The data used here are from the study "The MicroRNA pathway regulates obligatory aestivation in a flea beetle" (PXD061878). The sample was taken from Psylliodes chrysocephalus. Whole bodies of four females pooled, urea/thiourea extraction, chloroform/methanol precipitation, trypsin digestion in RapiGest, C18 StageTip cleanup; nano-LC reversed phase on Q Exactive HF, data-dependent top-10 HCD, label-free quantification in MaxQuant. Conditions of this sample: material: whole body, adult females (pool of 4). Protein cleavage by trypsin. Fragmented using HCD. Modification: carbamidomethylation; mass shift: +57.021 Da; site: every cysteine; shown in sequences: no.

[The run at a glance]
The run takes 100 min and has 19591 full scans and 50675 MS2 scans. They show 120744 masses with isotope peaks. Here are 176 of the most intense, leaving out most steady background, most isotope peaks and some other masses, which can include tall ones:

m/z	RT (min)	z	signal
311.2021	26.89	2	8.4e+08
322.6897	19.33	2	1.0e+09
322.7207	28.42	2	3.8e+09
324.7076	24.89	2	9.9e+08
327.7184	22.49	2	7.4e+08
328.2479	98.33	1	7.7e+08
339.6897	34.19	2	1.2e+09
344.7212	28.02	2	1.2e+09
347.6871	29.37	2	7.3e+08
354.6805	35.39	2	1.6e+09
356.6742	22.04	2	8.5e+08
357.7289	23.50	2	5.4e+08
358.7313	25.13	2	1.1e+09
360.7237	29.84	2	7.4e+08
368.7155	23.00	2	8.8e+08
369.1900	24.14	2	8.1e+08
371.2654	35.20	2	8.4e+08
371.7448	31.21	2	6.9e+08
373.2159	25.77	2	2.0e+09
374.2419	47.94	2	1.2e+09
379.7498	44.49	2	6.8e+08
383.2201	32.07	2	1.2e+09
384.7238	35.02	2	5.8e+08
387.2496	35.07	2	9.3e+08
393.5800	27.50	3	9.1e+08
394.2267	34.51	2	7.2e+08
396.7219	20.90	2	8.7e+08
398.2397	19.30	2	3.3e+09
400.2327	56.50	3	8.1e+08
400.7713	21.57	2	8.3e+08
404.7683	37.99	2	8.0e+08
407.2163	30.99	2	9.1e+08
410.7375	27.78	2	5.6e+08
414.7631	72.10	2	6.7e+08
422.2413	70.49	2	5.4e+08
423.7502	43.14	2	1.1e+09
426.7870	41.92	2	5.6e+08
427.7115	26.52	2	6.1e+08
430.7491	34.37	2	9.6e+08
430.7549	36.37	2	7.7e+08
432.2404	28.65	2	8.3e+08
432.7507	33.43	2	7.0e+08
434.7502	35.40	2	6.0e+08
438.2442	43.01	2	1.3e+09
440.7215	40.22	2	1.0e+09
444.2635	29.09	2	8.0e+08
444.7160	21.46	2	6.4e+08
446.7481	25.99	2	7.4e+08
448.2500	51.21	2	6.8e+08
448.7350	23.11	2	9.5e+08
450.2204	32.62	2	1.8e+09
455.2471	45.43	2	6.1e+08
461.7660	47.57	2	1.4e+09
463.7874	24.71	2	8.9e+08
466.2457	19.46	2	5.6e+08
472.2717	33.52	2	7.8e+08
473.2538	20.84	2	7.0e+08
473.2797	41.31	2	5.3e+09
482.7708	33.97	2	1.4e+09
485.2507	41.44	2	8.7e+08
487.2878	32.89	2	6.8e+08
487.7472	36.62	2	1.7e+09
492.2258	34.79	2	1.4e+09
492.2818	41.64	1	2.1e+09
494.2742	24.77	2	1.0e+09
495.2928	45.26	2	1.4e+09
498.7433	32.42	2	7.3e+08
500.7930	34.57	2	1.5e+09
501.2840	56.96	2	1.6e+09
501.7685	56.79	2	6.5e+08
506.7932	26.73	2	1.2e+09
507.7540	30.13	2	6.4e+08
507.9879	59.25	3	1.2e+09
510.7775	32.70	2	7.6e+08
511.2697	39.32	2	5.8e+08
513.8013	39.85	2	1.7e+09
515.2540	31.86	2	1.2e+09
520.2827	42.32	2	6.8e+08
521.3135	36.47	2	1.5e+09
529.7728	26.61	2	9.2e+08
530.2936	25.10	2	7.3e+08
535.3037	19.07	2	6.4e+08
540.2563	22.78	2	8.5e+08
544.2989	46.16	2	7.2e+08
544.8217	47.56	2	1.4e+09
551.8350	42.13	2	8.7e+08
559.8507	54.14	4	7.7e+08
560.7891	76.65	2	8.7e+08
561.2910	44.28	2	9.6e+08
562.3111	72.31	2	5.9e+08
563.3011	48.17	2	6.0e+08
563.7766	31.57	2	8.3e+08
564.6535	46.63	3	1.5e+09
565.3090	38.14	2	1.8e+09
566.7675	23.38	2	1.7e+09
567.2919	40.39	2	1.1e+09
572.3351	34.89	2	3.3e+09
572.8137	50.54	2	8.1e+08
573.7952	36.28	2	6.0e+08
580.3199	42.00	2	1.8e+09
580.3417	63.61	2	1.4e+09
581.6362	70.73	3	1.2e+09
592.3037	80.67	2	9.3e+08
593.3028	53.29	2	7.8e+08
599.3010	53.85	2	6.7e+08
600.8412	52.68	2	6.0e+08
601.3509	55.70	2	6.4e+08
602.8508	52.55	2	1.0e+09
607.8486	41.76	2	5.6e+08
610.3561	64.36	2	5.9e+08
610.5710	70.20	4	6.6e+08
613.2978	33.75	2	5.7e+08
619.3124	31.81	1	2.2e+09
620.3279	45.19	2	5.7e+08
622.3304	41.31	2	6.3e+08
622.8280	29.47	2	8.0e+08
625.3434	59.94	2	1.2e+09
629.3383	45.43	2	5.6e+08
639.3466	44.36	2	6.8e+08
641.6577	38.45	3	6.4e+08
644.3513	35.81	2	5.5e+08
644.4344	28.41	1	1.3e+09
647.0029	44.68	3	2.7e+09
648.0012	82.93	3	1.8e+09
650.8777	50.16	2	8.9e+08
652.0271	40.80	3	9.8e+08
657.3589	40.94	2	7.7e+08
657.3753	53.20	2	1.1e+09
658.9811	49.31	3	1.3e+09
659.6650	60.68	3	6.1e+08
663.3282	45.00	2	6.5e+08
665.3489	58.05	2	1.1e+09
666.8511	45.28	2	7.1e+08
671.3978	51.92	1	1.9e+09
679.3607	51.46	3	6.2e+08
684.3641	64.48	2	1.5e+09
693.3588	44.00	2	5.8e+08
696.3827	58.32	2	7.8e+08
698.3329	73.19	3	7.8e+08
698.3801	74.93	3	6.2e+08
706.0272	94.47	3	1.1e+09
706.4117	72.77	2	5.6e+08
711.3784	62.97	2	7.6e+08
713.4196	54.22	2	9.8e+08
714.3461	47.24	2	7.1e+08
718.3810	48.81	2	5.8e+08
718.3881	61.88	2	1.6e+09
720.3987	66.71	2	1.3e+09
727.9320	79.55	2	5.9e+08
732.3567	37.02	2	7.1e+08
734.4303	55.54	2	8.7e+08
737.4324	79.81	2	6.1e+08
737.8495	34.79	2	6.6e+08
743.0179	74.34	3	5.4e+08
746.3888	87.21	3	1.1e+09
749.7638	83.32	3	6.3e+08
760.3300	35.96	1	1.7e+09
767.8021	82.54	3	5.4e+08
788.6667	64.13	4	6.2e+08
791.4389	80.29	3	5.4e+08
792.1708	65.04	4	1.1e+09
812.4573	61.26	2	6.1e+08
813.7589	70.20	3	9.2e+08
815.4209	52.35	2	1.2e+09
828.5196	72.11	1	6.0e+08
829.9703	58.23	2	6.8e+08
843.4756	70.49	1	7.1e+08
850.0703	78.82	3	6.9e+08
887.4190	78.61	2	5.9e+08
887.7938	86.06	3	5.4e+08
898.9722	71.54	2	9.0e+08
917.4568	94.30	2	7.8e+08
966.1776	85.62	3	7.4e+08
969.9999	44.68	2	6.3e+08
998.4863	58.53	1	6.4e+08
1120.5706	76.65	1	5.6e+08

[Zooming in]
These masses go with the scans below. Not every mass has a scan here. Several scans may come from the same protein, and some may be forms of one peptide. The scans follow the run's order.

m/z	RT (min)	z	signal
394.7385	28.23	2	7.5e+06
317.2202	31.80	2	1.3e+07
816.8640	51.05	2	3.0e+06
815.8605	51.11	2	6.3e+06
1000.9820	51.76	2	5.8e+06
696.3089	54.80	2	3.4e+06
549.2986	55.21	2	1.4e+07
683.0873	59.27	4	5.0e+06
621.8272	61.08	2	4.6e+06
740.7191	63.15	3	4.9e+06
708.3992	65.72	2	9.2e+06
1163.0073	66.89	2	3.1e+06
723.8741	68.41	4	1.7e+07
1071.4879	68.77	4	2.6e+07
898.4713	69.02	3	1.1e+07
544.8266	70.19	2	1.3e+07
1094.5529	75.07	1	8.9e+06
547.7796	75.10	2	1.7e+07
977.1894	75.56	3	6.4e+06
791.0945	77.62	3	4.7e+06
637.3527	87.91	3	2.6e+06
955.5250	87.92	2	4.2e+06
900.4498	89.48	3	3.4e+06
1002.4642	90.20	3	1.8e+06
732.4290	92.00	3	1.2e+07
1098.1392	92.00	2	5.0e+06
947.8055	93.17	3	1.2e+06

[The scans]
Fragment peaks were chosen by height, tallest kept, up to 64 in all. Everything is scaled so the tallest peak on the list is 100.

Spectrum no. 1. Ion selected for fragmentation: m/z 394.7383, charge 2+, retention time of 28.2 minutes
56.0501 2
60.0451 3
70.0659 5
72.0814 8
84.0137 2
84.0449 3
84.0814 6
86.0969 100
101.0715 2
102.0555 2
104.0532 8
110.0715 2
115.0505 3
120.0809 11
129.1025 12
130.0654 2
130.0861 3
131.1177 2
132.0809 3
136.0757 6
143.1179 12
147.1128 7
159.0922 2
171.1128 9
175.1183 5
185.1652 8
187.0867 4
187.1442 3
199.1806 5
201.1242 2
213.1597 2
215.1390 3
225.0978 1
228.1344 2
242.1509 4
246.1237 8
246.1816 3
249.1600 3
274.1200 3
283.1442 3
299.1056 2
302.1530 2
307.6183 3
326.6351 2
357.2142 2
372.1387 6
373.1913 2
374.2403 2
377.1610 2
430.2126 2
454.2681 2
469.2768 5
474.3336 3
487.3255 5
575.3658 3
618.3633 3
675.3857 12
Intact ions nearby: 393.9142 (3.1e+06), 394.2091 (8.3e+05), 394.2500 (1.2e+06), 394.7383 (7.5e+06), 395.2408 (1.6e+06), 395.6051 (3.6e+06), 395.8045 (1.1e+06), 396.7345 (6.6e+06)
Annotation: {"147.1128": "y1 +K", "246.1816": "y2 +V", "374.2403": "y3 +Q", "487.3255": "y4 +L", "618.3633": "y5 +M", "675.3857": "y6 +G", "171.1128": "b2 +LG", "302.1530": "b3 +M", "129.1025": "y1-H2O", "130.0861": "y1-NH3", "357.2142": "y3-NH3", "143.1179": "a2", "228.1344": "int. QV", "242.1509": "int. LQ", "373.1913": "int. MLQ", "430.2126": "int. GMLQ", "72.0814": "V immonium", "84.0449": "Q-NH3 immonium", "84.0814": "K-NH3 immonium", "86.0969": "L/I immonium", "101.0715": "Q immonium", "104.0532": "M immonium"}
ID: LGMLQVK
Match confidence: 99%

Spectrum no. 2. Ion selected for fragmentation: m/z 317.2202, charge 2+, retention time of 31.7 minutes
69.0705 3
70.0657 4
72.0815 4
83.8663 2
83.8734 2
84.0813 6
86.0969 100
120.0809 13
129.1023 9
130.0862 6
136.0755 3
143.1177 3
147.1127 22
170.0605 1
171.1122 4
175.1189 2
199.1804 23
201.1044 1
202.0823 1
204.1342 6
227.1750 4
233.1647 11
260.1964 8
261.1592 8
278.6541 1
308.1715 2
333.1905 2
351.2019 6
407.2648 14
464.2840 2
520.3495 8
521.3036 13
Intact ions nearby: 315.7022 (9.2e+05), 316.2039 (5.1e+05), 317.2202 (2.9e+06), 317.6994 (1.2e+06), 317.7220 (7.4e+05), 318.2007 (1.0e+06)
Annotation: none
ID: no peptide assigned

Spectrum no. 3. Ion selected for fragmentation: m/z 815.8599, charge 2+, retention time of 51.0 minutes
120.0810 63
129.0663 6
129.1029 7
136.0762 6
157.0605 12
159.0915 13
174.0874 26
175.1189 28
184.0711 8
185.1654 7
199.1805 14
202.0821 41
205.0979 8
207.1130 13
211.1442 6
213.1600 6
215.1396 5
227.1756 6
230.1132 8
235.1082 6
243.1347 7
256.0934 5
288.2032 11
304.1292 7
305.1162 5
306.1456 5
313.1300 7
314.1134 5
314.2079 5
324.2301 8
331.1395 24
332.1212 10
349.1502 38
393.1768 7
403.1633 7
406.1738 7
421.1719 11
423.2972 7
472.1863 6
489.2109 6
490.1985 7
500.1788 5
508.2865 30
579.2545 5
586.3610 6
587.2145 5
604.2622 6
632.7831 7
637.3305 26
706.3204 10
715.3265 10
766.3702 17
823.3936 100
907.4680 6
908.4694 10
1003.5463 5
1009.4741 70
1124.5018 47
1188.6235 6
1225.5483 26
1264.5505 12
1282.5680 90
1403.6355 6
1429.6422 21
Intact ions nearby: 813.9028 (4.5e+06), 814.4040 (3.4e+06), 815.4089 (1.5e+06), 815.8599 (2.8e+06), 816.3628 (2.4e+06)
Annotation: {"175.1189": "y1 +R", "288.2032": "y2 +L", "508.2865": "y4 +GY", "637.3305": "y5 +E", "766.3702": "y6 +E", "823.3936": "y7 +G", "1009.4741": "y8 +W", "1124.5018": "y9 +D", "1225.5483": "y10 +T", "1282.5680": "y11 +G", "1429.6422": "y12 +F", "715.3265": "y12++", "202.0821": "b2 +NS", "349.1502": "b3 +F", "406.1738": "b4 +G", "1264.5505": "y11-H2O", "632.7831": "y11-H2O++", "706.3204": "y12-H2O++", "184.0711": "b2-H2O", "331.1395": "b3-H2O", "332.1212": "b3-NH3", "489.2109": "b5-H2O", "490.1985": "b5-NH3", "174.0874": "a2", "205.0979": "int. FG", "207.1130": "int. SF-CO", "235.1082": "int. SF", "306.1456": "int. FGT", "393.1768": "int. SFGT", "403.1633": "int. TDW", "421.1719": "int. FGTD", "120.0810": "F immonium", "136.0762": "Y immonium", "159.0915": "W immonium"}
ID: NSFGTDWGEEGYLR
Match confidence: 99%

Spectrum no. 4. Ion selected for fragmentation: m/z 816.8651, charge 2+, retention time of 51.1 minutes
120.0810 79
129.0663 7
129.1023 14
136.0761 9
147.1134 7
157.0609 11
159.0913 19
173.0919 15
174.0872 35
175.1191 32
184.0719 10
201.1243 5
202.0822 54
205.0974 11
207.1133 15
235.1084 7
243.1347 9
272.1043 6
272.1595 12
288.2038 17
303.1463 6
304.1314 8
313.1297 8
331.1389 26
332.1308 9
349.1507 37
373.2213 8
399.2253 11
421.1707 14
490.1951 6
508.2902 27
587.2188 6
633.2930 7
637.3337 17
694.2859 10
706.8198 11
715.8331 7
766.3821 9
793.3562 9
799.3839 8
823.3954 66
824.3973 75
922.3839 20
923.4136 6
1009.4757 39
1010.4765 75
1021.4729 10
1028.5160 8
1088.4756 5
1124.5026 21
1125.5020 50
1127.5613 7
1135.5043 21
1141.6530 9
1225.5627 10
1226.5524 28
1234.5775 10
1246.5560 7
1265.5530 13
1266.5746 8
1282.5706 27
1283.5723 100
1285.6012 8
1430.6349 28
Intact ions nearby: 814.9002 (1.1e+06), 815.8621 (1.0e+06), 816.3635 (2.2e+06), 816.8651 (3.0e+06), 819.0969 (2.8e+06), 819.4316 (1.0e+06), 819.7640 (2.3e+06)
Annotation: {"175.1191": "y1 +R", "288.2038": "y2 +L", "508.2902": "y4 +GY", "637.3337": "y5 +E", "766.3821": "y6 +E", "823.3954": "y7 +G", "1009.4757": "y8 +W", "1124.5026": "y9 +D", "1225.5627": "y10 +T", "1282.5706": "y11 +G", "202.0822": "b2 +NS", "349.1507": "b3 +F", "1265.5530": "y11-NH3", "184.0719": "b2-H2O", "331.1389": "b3-H2O", "490.1951": "b5-NH3", "174.0872": "a2", "205.0974": "int. FG", "207.1133": "int. SF-CO", "235.1084": "int. SF", "421.1707": "int. FGTD", "120.0810": "F immonium", "136.0761": "Y immonium", "159.0913": "W immonium", "824.3973": "y7 iso1", "1010.4765": "y8 iso1", "1125.5020": "y9 iso1", "1283.5723": "y11 iso1"}
ID: NSFGTDWGEEGYLR selected as M+2
Match confidence: 99%

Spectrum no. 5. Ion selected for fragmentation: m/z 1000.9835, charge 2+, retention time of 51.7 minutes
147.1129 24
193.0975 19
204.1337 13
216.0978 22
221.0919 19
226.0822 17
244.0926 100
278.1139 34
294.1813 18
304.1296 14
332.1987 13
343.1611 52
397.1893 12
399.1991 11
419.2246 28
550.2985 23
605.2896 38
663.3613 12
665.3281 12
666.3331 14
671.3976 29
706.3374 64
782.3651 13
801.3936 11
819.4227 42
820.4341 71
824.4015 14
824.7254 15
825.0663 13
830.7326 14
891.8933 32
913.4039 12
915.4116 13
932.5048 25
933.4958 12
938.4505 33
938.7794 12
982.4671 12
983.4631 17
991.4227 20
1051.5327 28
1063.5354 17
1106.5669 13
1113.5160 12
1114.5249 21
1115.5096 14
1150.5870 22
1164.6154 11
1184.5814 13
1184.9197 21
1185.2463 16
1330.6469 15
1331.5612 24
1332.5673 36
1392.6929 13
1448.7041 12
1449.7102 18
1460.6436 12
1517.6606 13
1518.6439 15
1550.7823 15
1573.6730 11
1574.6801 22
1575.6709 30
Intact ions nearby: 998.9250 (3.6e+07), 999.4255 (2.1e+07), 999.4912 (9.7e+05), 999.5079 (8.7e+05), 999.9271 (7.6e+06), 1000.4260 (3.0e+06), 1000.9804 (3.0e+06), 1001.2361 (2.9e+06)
Annotation: {"147.1129": "y1 +K", "938.4505": "y8", "1051.5327": "y9 +I", "1164.6154": "y10 +I", "1392.6929": "y12 +NN", "1449.7102": "y13 +G", "1550.7823": "y14 +T", "304.1296": "b3-H2O"}
ID: ASYETGNNIIAEEEGYLK
Match confidence: 90%

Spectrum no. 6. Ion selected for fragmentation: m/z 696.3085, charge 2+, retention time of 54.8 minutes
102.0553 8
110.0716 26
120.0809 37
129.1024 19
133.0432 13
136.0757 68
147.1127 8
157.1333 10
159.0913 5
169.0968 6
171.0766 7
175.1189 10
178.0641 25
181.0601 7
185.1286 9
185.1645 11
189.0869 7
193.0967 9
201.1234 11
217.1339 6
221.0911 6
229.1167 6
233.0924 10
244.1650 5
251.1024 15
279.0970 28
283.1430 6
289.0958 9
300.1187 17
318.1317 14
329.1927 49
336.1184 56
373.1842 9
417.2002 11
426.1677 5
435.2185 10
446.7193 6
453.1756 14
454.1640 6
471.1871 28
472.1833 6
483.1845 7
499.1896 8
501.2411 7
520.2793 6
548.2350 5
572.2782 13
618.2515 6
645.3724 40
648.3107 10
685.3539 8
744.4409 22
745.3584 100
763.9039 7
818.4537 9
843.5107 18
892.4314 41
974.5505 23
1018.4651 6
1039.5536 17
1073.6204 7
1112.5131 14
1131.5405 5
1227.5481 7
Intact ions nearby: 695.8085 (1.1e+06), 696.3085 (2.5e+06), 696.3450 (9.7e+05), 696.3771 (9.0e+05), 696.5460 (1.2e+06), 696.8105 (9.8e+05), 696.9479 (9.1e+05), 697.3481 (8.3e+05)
Annotation: {"175.1189": "y1 +R", "329.1927": "y3 +GP", "501.2411": "y5 +GD", "648.3107": "y6 +F", "745.3584": "y7 +P", "373.1842": "y7++", "892.4314": "y8 +F", "446.7193": "y8++", "1112.5131": "y10 +GY", "1227.5481": "y11 +D", "279.0970": "b2 +YD", "336.1184": "b3 +G", "251.1024": "a2", "193.0967": "int. GY-CO", "221.0911": "int. GY", "483.1845": "int. DGYF", "120.0809": "F immonium", "136.0757": "Y immonium"}
ID: YDGYFPFGDGPR selected as M+1
Match confidence: 99%

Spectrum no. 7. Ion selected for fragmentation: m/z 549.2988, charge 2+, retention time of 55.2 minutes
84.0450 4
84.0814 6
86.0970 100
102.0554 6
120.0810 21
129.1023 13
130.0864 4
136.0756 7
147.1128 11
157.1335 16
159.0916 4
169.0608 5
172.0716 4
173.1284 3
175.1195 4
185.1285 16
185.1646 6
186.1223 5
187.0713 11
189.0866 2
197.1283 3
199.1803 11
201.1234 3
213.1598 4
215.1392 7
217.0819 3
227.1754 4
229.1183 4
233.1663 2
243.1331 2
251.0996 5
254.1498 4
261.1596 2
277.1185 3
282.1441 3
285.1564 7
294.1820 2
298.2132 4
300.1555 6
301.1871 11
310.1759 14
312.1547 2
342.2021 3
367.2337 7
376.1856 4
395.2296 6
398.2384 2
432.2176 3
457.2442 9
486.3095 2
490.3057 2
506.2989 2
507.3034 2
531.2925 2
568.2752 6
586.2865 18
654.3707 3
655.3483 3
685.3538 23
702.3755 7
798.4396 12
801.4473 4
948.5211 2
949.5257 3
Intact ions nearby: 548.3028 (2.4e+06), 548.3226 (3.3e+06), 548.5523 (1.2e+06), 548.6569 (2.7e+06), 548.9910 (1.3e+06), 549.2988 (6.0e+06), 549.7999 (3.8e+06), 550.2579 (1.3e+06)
Annotation: {"147.1128": "y1 +K", "310.1759": "y2 +Y", "457.2442": "y3 +F", "586.2865": "y4 +E", "685.3538": "y5 +V", "798.4396": "y6 +L", "187.0713": "b2 +EG", "300.1555": "b3 +L", "129.1023": "y1-H2O", "130.0864": "y1-NH3", "568.2752": "y4-H2O", "169.0608": "b2-H2O", "282.1441": "b3-H2O", "395.2296": "b4-H2O", "102.0554": "a1", "185.1646": "int. LV-CO", "199.1803": "int. LL-CO", "201.1234": "int. VE-CO", "213.1598": "int. LV", "227.1754": "int. LL", "229.1183": "int. VE", "277.1185": "int. EF", "342.2021": "int. LVE", "376.1856": "int. VEF", "84.0450": "E-H2O immonium", "84.0814": "K-NH3 immonium", "86.0970": "L/I immonium", "120.0810": "F immonium", "136.0756": "Y immonium"}
ID: EGLLVEFYK
Match confidence: 99%
Looks chimeric with: LALLGNLFVSEGKPGK (3+), giving b2 185.1285, b3 298.2132, y3 301.1871, y7 702.3755, y8 801.4473, y9 948.5211

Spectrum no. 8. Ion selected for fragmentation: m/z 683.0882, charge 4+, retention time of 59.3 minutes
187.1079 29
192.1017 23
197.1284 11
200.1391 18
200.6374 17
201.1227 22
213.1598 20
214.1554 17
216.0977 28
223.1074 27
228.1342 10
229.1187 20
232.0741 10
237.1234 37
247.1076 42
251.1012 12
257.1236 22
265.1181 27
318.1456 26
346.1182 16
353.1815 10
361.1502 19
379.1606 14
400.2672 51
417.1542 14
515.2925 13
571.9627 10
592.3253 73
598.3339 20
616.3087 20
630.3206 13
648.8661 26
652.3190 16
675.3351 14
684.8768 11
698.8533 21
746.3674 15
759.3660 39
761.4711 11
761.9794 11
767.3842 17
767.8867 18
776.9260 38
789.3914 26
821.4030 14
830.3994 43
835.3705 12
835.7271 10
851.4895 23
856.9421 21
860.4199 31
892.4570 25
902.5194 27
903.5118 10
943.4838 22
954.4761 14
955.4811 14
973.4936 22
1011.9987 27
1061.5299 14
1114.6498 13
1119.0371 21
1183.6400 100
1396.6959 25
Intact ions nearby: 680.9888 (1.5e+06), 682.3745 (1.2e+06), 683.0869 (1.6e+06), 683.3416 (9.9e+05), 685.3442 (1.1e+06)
Annotation: {"400.2672": "y3 +PKR", "200.6374": "y3++", "515.2925": "y4 +D", "630.3206": "y5 +D", "759.3660": "y6 +E", "830.3994": "y7 +A", "943.4838": "y8 +L", "1396.6959": "y12", "698.8533": "y12++", "767.3842": "y13++ +H", "954.4761": "y16++ +NFI", "1011.9987": "y17++ +D", "1061.5299": "y18++ +V", "1119.0371": "y19++ +D", "746.3674": "y19+++", "251.1012": "b2 +YS", "379.1606": "b3 +Q", "361.1502": "b3-H2O", "223.1074": "a2", "767.8867": "y13++ iso1"}
ID: YSQIDVDNFIHPDLQLAEDDPKR selected as M+1
Match confidence: 99%

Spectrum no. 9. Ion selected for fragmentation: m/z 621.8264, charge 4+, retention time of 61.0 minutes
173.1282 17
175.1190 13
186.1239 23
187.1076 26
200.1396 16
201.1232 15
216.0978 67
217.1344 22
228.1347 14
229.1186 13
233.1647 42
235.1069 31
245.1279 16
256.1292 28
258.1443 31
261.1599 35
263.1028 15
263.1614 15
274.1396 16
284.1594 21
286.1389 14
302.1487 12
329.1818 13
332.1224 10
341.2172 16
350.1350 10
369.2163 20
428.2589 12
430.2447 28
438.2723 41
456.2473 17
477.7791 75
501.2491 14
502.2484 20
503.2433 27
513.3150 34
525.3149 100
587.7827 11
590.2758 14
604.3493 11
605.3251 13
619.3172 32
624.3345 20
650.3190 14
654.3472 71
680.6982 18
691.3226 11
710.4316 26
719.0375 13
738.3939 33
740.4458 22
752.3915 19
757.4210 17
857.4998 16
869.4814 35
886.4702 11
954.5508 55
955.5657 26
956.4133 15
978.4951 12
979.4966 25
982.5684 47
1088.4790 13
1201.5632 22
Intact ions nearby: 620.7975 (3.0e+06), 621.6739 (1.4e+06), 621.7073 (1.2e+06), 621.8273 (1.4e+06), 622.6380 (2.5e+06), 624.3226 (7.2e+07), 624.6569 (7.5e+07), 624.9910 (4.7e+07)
Annotation: {"175.1190": "y1 +R", "428.2589": "y4 +PVG", "525.3149": "y5 +P", "263.1614": "y5++", "710.4316": "y7 +GK", "857.4998": "y8 +F", "954.5508": "y9 +P", "477.7791": "y9++", "680.6982": "y19+++", "719.0375": "y20+++ +D", "216.0978": "b2 +TN", "329.1818": "b3 +L", "286.1389": "int. LDG", "302.1487": "int. PFG", "430.2447": "int. PFGK", "503.2433": "int. FHAF"}
ID: TNLDGENFHAFLGIPFGKPPVGR selected as M+1
Match confidence: 90%

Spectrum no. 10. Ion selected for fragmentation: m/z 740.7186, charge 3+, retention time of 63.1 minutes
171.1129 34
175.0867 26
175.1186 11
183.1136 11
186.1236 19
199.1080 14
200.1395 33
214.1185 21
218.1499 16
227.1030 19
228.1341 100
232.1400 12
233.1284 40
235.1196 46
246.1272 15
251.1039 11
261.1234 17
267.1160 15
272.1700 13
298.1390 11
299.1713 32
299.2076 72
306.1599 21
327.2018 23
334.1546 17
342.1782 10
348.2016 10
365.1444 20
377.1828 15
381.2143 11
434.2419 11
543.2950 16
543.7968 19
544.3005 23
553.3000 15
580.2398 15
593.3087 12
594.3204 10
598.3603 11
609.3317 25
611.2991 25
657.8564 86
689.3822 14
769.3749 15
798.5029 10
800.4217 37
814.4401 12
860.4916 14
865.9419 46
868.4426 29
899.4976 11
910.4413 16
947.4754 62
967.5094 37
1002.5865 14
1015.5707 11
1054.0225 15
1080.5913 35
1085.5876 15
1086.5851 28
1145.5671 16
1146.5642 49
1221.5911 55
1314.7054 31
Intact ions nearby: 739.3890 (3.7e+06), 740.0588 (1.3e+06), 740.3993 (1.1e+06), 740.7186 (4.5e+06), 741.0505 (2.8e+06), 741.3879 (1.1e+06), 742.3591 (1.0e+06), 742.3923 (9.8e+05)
Annotation: {"218.1499": "y2 +AK", "381.2143": "y3 +Y", "553.3000": "y5 +AT", "769.3749": "y7 +TD", "868.4426": "y8 +V", "967.5094": "y9 +V", "1080.5913": "y10 +L", "609.3317": "y11++ +H", "1314.7054": "y12 +P", "657.8564": "y12++", "800.4217": "y15++ +GLD", "865.9419": "y16++ +M", "947.4754": "y17++ +Y", "1054.0225": "y20++ +GGV", "171.1129": "b2 +LG", "228.1341": "b3 +G", "327.2018": "b4 +V", "200.1395": "a3", "299.2076": "a4", "214.1185": "int. GGV", "235.1196": "int. PH", "348.2016": "int. PHL", "377.1828": "int. GGVY"}
ID: LGGVYMGLDPHLVVTDATYAK
Match confidence: 99%

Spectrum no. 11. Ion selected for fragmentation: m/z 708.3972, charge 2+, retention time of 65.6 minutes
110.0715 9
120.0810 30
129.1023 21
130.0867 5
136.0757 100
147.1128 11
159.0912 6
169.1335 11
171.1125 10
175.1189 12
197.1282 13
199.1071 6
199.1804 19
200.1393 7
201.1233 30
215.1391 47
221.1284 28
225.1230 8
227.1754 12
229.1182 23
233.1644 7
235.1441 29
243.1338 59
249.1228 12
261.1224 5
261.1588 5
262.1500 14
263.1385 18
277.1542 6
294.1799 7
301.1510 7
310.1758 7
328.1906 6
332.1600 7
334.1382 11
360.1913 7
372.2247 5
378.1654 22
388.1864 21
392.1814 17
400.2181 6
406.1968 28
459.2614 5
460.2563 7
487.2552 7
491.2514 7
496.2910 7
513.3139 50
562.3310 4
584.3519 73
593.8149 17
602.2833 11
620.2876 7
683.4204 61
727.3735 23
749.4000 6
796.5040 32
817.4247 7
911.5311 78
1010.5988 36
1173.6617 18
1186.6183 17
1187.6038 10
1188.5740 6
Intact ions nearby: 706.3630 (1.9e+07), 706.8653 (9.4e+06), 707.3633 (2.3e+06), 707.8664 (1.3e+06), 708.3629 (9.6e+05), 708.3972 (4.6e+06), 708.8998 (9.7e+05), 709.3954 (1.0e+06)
Annotation: {"175.1189": "y1 +R", "513.3139": "y4 +PQL", "584.3519": "y5 +A", "683.4204": "y6 +V", "796.5040": "y7 +L", "911.5311": "y8 +D", "1010.5988": "y9 +V", "1173.6617": "y10 +Y", "243.1338": "b2 +EL", "406.1968": "b3 +Y", "620.2876": "b5 +VD", "496.2910": "y4-NH3", "225.1230": "b2-H2O", "388.1864": "b3-H2O", "487.2552": "b4-H2O", "602.2833": "b5-H2O", "215.1391": "a2", "171.1125": "int. VA", "235.1441": "int. YV-CO", "263.1385": "int. YV", "277.1542": "int. LY", "378.1654": "int. YVD", "136.0757": "Y immonium"}
ID: ELYVDLVAPQLR
Match confidence: 99%
Looks chimeric with: DIYVFEGIPYAKPPVGDSR (3+), giving b2 229.1182, y2 262.1500, b3 392.1814, b4 491.2514, y7 727.3735, y11 1186.6183

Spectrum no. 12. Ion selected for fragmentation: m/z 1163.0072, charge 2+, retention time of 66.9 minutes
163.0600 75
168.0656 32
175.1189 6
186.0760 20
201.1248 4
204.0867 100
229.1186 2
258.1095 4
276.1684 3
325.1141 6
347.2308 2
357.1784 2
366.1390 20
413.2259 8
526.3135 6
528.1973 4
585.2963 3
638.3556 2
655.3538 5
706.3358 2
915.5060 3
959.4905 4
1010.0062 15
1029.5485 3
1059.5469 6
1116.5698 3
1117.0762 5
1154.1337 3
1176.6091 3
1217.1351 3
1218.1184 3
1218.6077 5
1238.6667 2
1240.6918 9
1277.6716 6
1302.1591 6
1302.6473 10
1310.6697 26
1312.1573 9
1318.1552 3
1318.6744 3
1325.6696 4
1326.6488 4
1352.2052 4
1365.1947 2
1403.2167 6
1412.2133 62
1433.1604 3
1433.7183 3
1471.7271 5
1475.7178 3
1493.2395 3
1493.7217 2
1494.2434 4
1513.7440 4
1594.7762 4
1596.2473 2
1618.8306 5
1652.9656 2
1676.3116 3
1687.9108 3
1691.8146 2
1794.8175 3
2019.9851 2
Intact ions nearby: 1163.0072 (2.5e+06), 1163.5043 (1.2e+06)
Annotation: none
ID: unassigned

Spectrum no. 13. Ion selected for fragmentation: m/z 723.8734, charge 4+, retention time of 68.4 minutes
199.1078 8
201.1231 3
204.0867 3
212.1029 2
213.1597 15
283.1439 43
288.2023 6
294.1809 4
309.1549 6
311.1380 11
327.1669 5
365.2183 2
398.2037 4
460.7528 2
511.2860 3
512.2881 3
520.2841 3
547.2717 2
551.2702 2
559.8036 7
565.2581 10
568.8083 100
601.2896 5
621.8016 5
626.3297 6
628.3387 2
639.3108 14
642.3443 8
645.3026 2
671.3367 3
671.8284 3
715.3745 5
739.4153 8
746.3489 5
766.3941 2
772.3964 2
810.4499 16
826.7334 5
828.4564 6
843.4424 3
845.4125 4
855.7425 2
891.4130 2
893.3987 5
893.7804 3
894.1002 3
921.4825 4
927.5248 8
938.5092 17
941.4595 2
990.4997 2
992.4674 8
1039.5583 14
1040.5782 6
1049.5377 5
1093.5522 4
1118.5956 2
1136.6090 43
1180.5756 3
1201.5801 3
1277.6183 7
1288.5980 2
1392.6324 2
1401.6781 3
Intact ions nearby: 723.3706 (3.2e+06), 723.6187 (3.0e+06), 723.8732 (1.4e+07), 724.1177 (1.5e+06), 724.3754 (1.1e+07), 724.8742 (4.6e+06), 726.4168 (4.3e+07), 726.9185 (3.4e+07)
Annotation: {"645.3026": "y5", "746.3489": "y6 +T", "845.4125": "y7 +V", "1093.5522": "y9 +TF", "547.2717": "y9++", "1180.5756": "y10 +S", "1277.6183": "y11 +P", "639.3108": "y11++", "1392.6324": "y12 +D", "891.4130": "y15++ +LEF", "826.7334": "y21+++", "855.7425": "y22+++ +S", "213.1597": "b2 +IV"}
ID: IVLSPNVKEELEFDPSTFVTHMTEK selected as M+2
Match confidence: 98%

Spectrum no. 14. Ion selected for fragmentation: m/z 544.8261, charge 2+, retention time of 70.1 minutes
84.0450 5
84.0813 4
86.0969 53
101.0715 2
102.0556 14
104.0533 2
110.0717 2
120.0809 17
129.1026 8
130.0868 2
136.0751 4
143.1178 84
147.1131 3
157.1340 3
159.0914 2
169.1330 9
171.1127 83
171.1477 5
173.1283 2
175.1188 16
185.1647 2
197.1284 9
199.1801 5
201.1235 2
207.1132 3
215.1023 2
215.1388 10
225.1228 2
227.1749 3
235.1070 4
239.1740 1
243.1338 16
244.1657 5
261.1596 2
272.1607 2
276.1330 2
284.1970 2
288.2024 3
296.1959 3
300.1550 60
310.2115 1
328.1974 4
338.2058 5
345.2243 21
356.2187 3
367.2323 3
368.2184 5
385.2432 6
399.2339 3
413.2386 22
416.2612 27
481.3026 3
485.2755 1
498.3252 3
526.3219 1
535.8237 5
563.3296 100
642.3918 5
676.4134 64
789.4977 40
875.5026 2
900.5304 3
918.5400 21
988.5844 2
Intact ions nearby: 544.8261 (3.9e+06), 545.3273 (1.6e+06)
Annotation: {"175.1188": "y1 +R", "288.2024": "y2 +I", "345.2243": "y3 +G", "416.2612": "y4 +A", "563.3296": "y5 +F", "676.4134": "y6 +I", "789.4977": "y7 +L", "918.5400": "y8 +E", "171.1127": "b2 +GL", "300.1550": "b3 +E", "413.2386": "b4 +L", "526.3219": "b5 +I", "328.1974": "y3-NH3", "399.2339": "y4-NH3", "900.5304": "y8-H2O", "143.1178": "a2", "272.1607": "a3", "385.2432": "a4", "498.3252": "a5", "535.8237": "precursor-H2O++", "199.1801": "int. LI-CO", "215.1388": "int. LE-CO", "225.1228": "int. LE-H2O", "227.1749": "int. LI", "243.1338": "int. LE", "261.1596": "int. IF", "276.1330": "int. FAG", "338.2058": "int. LEL-H2O", "356.2187": "int. LEL", "84.0450": "E-H2O immonium", "86.0969": "L/I immonium", "102.0556": "E immonium", "120.0809": "F immonium"}
ID: GLELIFAGIR
Match confidence: 99%

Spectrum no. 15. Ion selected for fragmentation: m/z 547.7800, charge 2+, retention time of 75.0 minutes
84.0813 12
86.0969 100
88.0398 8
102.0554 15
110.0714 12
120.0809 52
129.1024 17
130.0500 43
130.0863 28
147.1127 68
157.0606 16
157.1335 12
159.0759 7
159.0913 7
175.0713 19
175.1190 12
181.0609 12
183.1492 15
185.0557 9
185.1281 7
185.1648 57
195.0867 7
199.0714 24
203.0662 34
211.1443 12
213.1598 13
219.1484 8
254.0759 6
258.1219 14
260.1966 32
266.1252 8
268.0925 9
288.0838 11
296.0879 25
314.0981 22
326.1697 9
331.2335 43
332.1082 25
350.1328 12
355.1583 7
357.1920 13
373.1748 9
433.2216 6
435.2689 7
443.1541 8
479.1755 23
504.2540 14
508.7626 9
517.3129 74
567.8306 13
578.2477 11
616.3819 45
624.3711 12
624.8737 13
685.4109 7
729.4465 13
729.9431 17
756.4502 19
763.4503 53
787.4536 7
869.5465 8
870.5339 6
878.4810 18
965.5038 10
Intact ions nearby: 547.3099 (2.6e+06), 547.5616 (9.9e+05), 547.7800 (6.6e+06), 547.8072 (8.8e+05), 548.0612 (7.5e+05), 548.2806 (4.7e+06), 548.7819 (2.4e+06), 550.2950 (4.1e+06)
Annotation: {"147.1127": "y1 +K", "260.1966": "y2 +I", "331.2335": "y3 +A", "517.3129": "y4 +W", "616.3819": "y5 +V", "763.4503": "y6 +F", "878.4810": "y7 +D", "965.5038": "y8 +S", "130.0500": "b1 +[Acetyl]-S", "332.1082": "b3 +SD", "479.1755": "b4 +F", "578.2477": "b5 +V", "129.1024": "y1-H2O", "130.0863": "y1-NH3", "199.0714": "b2-H2O", "314.0981": "b3-H2O", "102.0554": "a1", "157.1335": "int. AI-CO", "175.0713": "int. SD-CO", "185.0557": "int. SD-H2O", "185.1281": "int. AI", "203.0662": "int. SD", "258.1219": "int. WA", "350.1328": "int. SDF", "357.1920": "int. VWA", "433.2216": "int. FVW", "84.0813": "K-NH3 immonium", "86.0969": "L/I immonium", "88.0398": "D immonium", "120.0809": "F immonium", "159.0913": "W immonium"}
ID: [Acetyl]-SSDFVWAIK
Match confidence: 99%

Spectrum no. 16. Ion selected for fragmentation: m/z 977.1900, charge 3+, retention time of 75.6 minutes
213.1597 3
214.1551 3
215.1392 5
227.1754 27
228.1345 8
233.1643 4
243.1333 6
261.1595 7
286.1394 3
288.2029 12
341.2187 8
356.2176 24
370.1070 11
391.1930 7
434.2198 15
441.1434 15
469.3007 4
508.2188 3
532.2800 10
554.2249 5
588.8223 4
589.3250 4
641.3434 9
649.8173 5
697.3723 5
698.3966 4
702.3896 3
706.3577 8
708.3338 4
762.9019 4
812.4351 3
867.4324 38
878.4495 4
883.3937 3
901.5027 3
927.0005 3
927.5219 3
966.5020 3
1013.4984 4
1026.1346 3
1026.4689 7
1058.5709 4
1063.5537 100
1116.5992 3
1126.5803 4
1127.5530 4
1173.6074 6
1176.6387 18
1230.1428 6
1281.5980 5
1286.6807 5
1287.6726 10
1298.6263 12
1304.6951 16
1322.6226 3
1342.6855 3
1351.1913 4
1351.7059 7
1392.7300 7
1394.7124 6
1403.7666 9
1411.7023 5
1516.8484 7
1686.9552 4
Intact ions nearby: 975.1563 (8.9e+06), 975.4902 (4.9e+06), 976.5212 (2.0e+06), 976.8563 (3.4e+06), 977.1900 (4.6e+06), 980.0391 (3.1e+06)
Annotation: {"391.1930": "y3 +SER", "641.3434": "y5 +HI", "867.4324": "y7 +PE", "434.2198": "y7++", "966.5020": "y8 +V", "1063.5537": "y9 +P", "532.2800": "y9++", "1176.6387": "y10 +L", "588.8223": "y10++", "1304.6951": "y11 +Q", "1403.7666": "y12 +V", "702.3896": "y12++", "1516.8484": "y13 +L", "1686.9552": "y15 +GI", "901.5027": "y16++ +D", "1058.5709": "y19++ +SNI", "1230.1428": "y22++ +NND", "1286.6807": "y23++ +L", "1351.1913": "y24++ +E", "227.1754": "b2 +II", "356.2176": "b3 +E", "469.3007": "b4 +L", "1013.4984": "b9", "1126.5803": "b10 +I", "1298.6263": "b12 +DG", "1411.7023": "b13 +I", "1287.6726": "y11-NH3", "1342.6855": "y24-NH3++", "1281.5980": "b12-NH3", "213.1597": "int. LV", "215.1392": "int. IE-CO", "228.1345": "int. LN", "243.1333": "int. IE", "286.1394": "int. IDG", "341.2187": "int. LVQ", "589.3250": "y10++ iso1"}
ID: IIELNNDSNIDGILVQLPVPEHISER selected as M+2
Match confidence: 99%

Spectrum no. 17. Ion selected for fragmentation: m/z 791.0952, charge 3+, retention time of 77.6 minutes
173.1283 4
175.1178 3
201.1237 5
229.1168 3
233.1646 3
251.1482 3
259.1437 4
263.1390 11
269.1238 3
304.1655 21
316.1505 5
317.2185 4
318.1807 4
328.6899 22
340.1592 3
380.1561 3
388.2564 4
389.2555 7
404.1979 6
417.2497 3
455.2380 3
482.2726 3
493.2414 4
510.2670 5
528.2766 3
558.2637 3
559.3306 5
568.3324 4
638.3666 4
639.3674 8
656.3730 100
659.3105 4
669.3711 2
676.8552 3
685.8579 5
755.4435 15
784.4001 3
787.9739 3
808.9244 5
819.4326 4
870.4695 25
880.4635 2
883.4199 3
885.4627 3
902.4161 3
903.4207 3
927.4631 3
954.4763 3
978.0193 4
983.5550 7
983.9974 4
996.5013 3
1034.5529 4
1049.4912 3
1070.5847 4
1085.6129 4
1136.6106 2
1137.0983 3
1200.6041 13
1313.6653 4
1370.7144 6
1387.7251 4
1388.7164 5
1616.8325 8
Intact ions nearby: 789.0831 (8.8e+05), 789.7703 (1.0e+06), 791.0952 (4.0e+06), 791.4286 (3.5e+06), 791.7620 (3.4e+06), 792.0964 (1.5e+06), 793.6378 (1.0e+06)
Annotation: {"317.2185": "y3 +GLK", "388.2564": "y4 +A", "656.3730": "y7 +PGN", "328.6899": "y7++", "755.4435": "y8 +V", "870.4695": "y9 +D", "983.5550": "y10 +L", "1070.5847": "y11 +S", "1387.7251": "y14 +TDT", "819.4326": "y16++ +HL", "978.0193": "y19++ +GFL", "1034.5529": "y20++ +L", "1136.6106": "y22++ +GF", "304.1655": "b3 +VGF", "417.2497": "b4 +L", "1085.6129": "b10", "1388.7164": "b13 +DTS", "1616.8325": "b15 +LD", "808.9244": "b15++", "1370.7144": "b13-H2O", "685.8579": "b13-H2O++", "983.9974": "b19-NH3++", "389.2555": "a4", "173.1283": "int. SL-CO", "201.1237": "int. SL", "229.1168": "int. LD", "251.1482": "int. LH", "269.1238": "int. PGN", "316.1505": "int. SLD", "318.1807": "int. GFL", "340.1592": "int. PGNA", "455.2380": "int. GFLH", "510.2670": "int. PGNAGL"}
ID: VGFLGFLHLTDTSLDVPGNAGLK
Match confidence: 99%

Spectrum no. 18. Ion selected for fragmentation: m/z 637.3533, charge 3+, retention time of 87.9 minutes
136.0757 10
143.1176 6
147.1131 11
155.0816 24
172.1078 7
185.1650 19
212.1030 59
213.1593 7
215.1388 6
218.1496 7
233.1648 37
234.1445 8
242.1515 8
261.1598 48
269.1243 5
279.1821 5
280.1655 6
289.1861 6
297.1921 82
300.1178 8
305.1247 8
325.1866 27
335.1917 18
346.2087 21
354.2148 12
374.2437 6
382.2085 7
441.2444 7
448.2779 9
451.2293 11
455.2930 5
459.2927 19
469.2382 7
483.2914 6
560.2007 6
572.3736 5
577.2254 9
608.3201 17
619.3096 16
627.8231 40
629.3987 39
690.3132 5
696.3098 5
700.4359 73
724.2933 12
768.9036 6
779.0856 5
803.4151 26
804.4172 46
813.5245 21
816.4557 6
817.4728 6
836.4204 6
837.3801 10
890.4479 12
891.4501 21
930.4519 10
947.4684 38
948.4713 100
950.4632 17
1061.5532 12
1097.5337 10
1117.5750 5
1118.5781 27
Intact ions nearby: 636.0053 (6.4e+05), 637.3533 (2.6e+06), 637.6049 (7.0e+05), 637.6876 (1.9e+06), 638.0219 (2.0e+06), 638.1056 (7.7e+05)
Annotation: {"147.1131": "y1 +K", "218.1496": "y2 +A", "289.1861": "y3 +A", "346.2087": "y4 +G", "459.2927": "y5 +I", "572.3736": "y6 +I", "629.3987": "y7 +G", "700.4359": "y8 +A", "813.5245": "y9 +I", "768.9036": "y15++", "261.1598": "b2 +FL", "374.2437": "b3 +L", "836.4204": "b7", "950.4632": "b8 +N", "1097.5337": "b9 +F", "233.1648": "a2", "242.1515": "int. IAG", "300.1178": "int. PSD", "577.2254": "int. PSDYN", "724.2933": "int. PSDYNF", "136.0757": "Y immonium"}
ID: FLLPSDYNFIAGIIGAAK
Match confidence: 99%

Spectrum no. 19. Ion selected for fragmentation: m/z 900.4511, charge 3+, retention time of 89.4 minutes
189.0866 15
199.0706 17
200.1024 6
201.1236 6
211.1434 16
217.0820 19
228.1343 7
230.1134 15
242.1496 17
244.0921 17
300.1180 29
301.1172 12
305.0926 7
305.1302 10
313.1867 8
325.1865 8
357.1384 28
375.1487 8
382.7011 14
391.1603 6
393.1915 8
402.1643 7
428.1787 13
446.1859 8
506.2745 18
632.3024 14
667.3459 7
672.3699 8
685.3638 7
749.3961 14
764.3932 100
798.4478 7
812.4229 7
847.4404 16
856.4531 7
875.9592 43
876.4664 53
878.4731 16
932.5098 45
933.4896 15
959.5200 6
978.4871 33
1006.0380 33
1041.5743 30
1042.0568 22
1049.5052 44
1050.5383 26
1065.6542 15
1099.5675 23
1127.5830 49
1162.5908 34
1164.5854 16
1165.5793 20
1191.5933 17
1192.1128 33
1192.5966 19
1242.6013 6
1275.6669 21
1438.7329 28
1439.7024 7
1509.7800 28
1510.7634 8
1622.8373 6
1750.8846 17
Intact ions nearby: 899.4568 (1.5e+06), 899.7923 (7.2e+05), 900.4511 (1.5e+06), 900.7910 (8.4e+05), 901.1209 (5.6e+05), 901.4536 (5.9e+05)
Annotation: {"393.1915": "y3 +SMR", "506.2745": "y4 +I", "749.3961": "y6 +KD", "1049.5052": "y9 +AND", "1162.5908": "y10 +L", "1275.6669": "y11 +L", "1438.7329": "y12 +Y", "1509.7800": "y13 +A", "1622.8373": "y14 +L", "847.4404": "y15++ +A", "1750.8846": "y16 +G", "875.9592": "y16++", "932.5098": "y17++ +I", "1006.0380": "y18++ +F", "1041.5743": "y19++ +A", "1127.5830": "y21++ +GD", "1191.5933": "y23++ +GA", "217.0820": "b2 +DT", "375.1487": "b4 +TG", "446.1859": "b5 +A", "199.0706": "b2-H2O", "300.1180": "b3-H2O", "357.1384": "b4-H2O", "428.1787": "b5-H2O", "189.0866": "a2", "201.1236": "int. IS", "230.1134": "int. TGA", "242.1496": "int. IGA", "244.0921": "int. AGD", "313.1867": "int. GALA", "391.1603": "int. GDAF", "876.4664": "y16++ iso1"}
ID: DTTGAGDAFIGALAYLLANDKDISMR
Match confidence: 99%

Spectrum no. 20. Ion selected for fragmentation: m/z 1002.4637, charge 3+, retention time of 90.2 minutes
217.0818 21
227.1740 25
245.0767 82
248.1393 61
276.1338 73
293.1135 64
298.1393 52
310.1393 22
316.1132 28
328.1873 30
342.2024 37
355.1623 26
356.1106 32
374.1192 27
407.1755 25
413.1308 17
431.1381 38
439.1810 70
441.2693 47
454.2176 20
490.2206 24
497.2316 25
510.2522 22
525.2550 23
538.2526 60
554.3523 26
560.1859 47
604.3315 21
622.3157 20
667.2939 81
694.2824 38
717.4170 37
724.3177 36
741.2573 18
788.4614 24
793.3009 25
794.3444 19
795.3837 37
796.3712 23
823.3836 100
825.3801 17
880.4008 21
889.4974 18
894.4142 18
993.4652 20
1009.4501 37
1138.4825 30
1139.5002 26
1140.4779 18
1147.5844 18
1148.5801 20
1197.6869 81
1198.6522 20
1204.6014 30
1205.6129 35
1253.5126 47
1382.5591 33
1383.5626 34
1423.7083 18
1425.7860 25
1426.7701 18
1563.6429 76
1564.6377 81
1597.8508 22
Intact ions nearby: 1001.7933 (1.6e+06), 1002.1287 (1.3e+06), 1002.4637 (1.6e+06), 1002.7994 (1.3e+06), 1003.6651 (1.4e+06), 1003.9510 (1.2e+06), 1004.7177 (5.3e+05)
Annotation: none
ID: no confident match

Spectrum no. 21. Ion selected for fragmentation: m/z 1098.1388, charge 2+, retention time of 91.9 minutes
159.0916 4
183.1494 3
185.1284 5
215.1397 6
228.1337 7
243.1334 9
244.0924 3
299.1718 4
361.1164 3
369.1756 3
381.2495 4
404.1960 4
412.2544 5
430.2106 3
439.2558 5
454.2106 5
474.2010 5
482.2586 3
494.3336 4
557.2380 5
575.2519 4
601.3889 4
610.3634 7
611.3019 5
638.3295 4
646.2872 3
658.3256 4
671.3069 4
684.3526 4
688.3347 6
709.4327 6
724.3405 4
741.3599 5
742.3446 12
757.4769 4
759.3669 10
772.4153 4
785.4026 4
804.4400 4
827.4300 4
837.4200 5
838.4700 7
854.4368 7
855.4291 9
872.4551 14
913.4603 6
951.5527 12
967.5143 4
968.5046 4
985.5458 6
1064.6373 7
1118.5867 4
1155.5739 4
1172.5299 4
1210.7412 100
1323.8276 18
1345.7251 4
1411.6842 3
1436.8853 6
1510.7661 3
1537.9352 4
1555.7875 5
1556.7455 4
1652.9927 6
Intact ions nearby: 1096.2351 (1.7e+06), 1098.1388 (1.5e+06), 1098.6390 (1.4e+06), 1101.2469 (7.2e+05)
Annotation: {"601.3889": "y5", "757.4769": "y7 +GV", "1210.7412": "y12", "1323.8276": "y13 +I", "1436.8853": "y14 +L", "1537.9352": "y15 +T", "1652.9927": "y16 +D", "185.1284": "b2 +LA", "412.2544": "b4 +LN", "658.3256": "b6 +MD", "759.3669": "b7 +T", "872.4551": "b8 +L", "985.5458": "b9 +I", "741.3599": "b7-H2O", "742.3446": "b7-NH3", "854.4368": "b8-H2O", "855.4291": "b8-NH3", "967.5143": "b9-H2O", "968.5046": "b9-NH3", "215.1397": "int. TL", "228.1337": "int. LN", "243.1334": "int. EL", "299.1718": "int. ALN", "361.1164": "int. NMD", "430.2106": "int. ALNM", "474.2010": "int. LNMD"}
ID: LALNMDTLIPATALGVVELIK
Match confidence: 90%

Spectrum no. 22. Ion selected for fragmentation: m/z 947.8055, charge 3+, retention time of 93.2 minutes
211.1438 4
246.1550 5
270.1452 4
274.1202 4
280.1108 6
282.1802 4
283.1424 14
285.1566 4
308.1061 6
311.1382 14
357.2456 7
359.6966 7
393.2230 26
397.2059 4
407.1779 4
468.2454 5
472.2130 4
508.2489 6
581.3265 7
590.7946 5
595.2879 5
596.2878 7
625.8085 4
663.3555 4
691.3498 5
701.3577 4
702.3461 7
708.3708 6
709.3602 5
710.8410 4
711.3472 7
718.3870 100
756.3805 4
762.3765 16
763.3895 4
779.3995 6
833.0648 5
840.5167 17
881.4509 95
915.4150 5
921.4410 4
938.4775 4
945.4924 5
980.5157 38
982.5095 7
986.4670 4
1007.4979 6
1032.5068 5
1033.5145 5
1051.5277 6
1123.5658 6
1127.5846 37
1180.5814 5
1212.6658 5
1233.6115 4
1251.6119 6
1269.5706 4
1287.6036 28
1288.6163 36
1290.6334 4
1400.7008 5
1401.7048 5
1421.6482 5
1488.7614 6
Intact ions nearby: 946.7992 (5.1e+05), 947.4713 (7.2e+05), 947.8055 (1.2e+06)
Annotation: none
ID: no peptide assigned
Some peaks fit a peptide that may have been co-isolated: YFLGNLASGGAAGATSLCFVYPLDFAR (3+), giving y2 246.1550, b2 311.1382, y3 393.2230, y4 508.2489, b5 595.2879, b6 708.3708, y6 718.3870, y7 881.4509, y8 980.5157, b11 1051.5277, y9 1127.5846, y11 1400.7008

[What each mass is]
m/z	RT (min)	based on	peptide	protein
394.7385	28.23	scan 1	LGMLQVK	Cytochrome P450 (A0A9P0D715)
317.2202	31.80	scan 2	unassigned	-
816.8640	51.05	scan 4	NSFGTDWGEEGYLR selected as M+2	Uncharacterized protein (A0A9P0GGD5)
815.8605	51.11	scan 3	NSFGTDWGEEGYLR	Uncharacterized protein (A0A9P0GGD5)
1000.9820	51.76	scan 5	ASYETGNNIIAEEEGYLK	Endocuticle structural glycoprotein SgAbd-2 (A0A9P0CNA7)
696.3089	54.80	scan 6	YDGYFPFGDGPR selected as M+1	Cytochrome P450 (A0A9P0D715)
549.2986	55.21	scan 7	EGLLVEFYK	Carboxylesterase type B domain-containing protein (A0A9P0D2I1)
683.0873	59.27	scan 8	YSQIDVDNFIHPDLQLAEDDPKR selected as M+1	Carboxylesterase type B domain-containing protein (A0A9P0D2I1)
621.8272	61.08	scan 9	TNLDGENFHAFLGIPFGKPPVGR selected as M+1	Carboxylesterase type B domain-containing protein (A0A9P0D2I1)
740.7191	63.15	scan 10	LGGVYMGLDPHLVVTDATYAK	Cytochrome P450 (A0A9P0D715)
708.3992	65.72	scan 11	ELYVDLVAPQLR	Plancitoxin-1 (A0A9P0D460)
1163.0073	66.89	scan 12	unassigned	-
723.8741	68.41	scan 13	IVLSPNVKEELEFDPSTFVTHMTEK selected as M+2	Cytochrome P450 (A0A9P0D715)
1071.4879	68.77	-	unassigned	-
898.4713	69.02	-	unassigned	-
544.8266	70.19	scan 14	GLELIFAGIR	Endocuticle structural glycoprotein SgAbd-2 (A0A9P0CNA7)
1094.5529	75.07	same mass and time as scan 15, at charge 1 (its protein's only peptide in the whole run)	[Acetyl]-SSDFVWAIK	Myotrophin (A0A9P0GFS4) (rests on one peptide)
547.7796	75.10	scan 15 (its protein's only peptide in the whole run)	[Acetyl]-SSDFVWAIK	Myotrophin (A0A9P0GFS4) (rests on one peptide)
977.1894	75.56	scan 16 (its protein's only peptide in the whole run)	IIELNNDSNIDGILVQLPVPEHISER selected as M+2	methenyltetrahydrofolate cyclohydrolase (A0A9P0GE35) (rests on one peptide)
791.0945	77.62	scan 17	VGFLGFLHLTDTSLDVPGNAGLK	Carboxylesterase type B domain-containing protein (A0A9P0D2I1)
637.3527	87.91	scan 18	FLLPSDYNFIAGIIGAAK	Carboxylesterase type B domain-containing protein (A0A9P0D2I1)
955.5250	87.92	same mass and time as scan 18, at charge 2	FLLPSDYNFIAGIIGAAK	Carboxylesterase type B domain-containing protein (A0A9P0D2I1)
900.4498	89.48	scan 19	DTTGAGDAFIGALAYLLANDKDISMR	Ribokinase (A0A9P0CXW5)
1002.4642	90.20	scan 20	unassigned	-
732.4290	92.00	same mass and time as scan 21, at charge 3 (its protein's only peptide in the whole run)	LALNMDTLIPATALGVVELIK	methenyltetrahydrofolate cyclohydrolase (A0A9P0GE35) (rests on one peptide)
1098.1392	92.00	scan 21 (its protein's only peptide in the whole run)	LALNMDTLIPATALGVVELIK	methenyltetrahydrofolate cyclohydrolase (A0A9P0GE35) (rests on one peptide)
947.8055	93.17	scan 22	unassigned	-

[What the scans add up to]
- Scans 1, 6, 10 and 13: 4 peptides of Cytochrome P450 (PSYICH_LOCUS15595, A0A9P0D715). These scans cover residues 78-98, 429-440, 447-453 and 465-489 of its 498 residues.
- Scans 5 and 14: 2 peptides of Endocuticle structural glycoprotein SgAbd-2 (PSYICH_LOCUS5810, A0A9P0CNA7). These scans cover residues 139-156 and 219-228 of its 258 residues.
- Scans 7, 8, 9, 17 and 18: 5 peptides of Carboxylesterase type B domain-containing protein (PSYICH_LOCUS10710, A0A9P0D2I1). These scans cover residues 19-41, 140-162, 316-324, 338-360 and 381-398 of its 510 residues.
- Scans 16 and 21: 2 peptides of methenyltetrahydrofolate cyclohydrolase (PSYICH_LOCUS10215, A0A9P0GE35). These scans cover residues 120-145 and 168-188 of its 339 residues.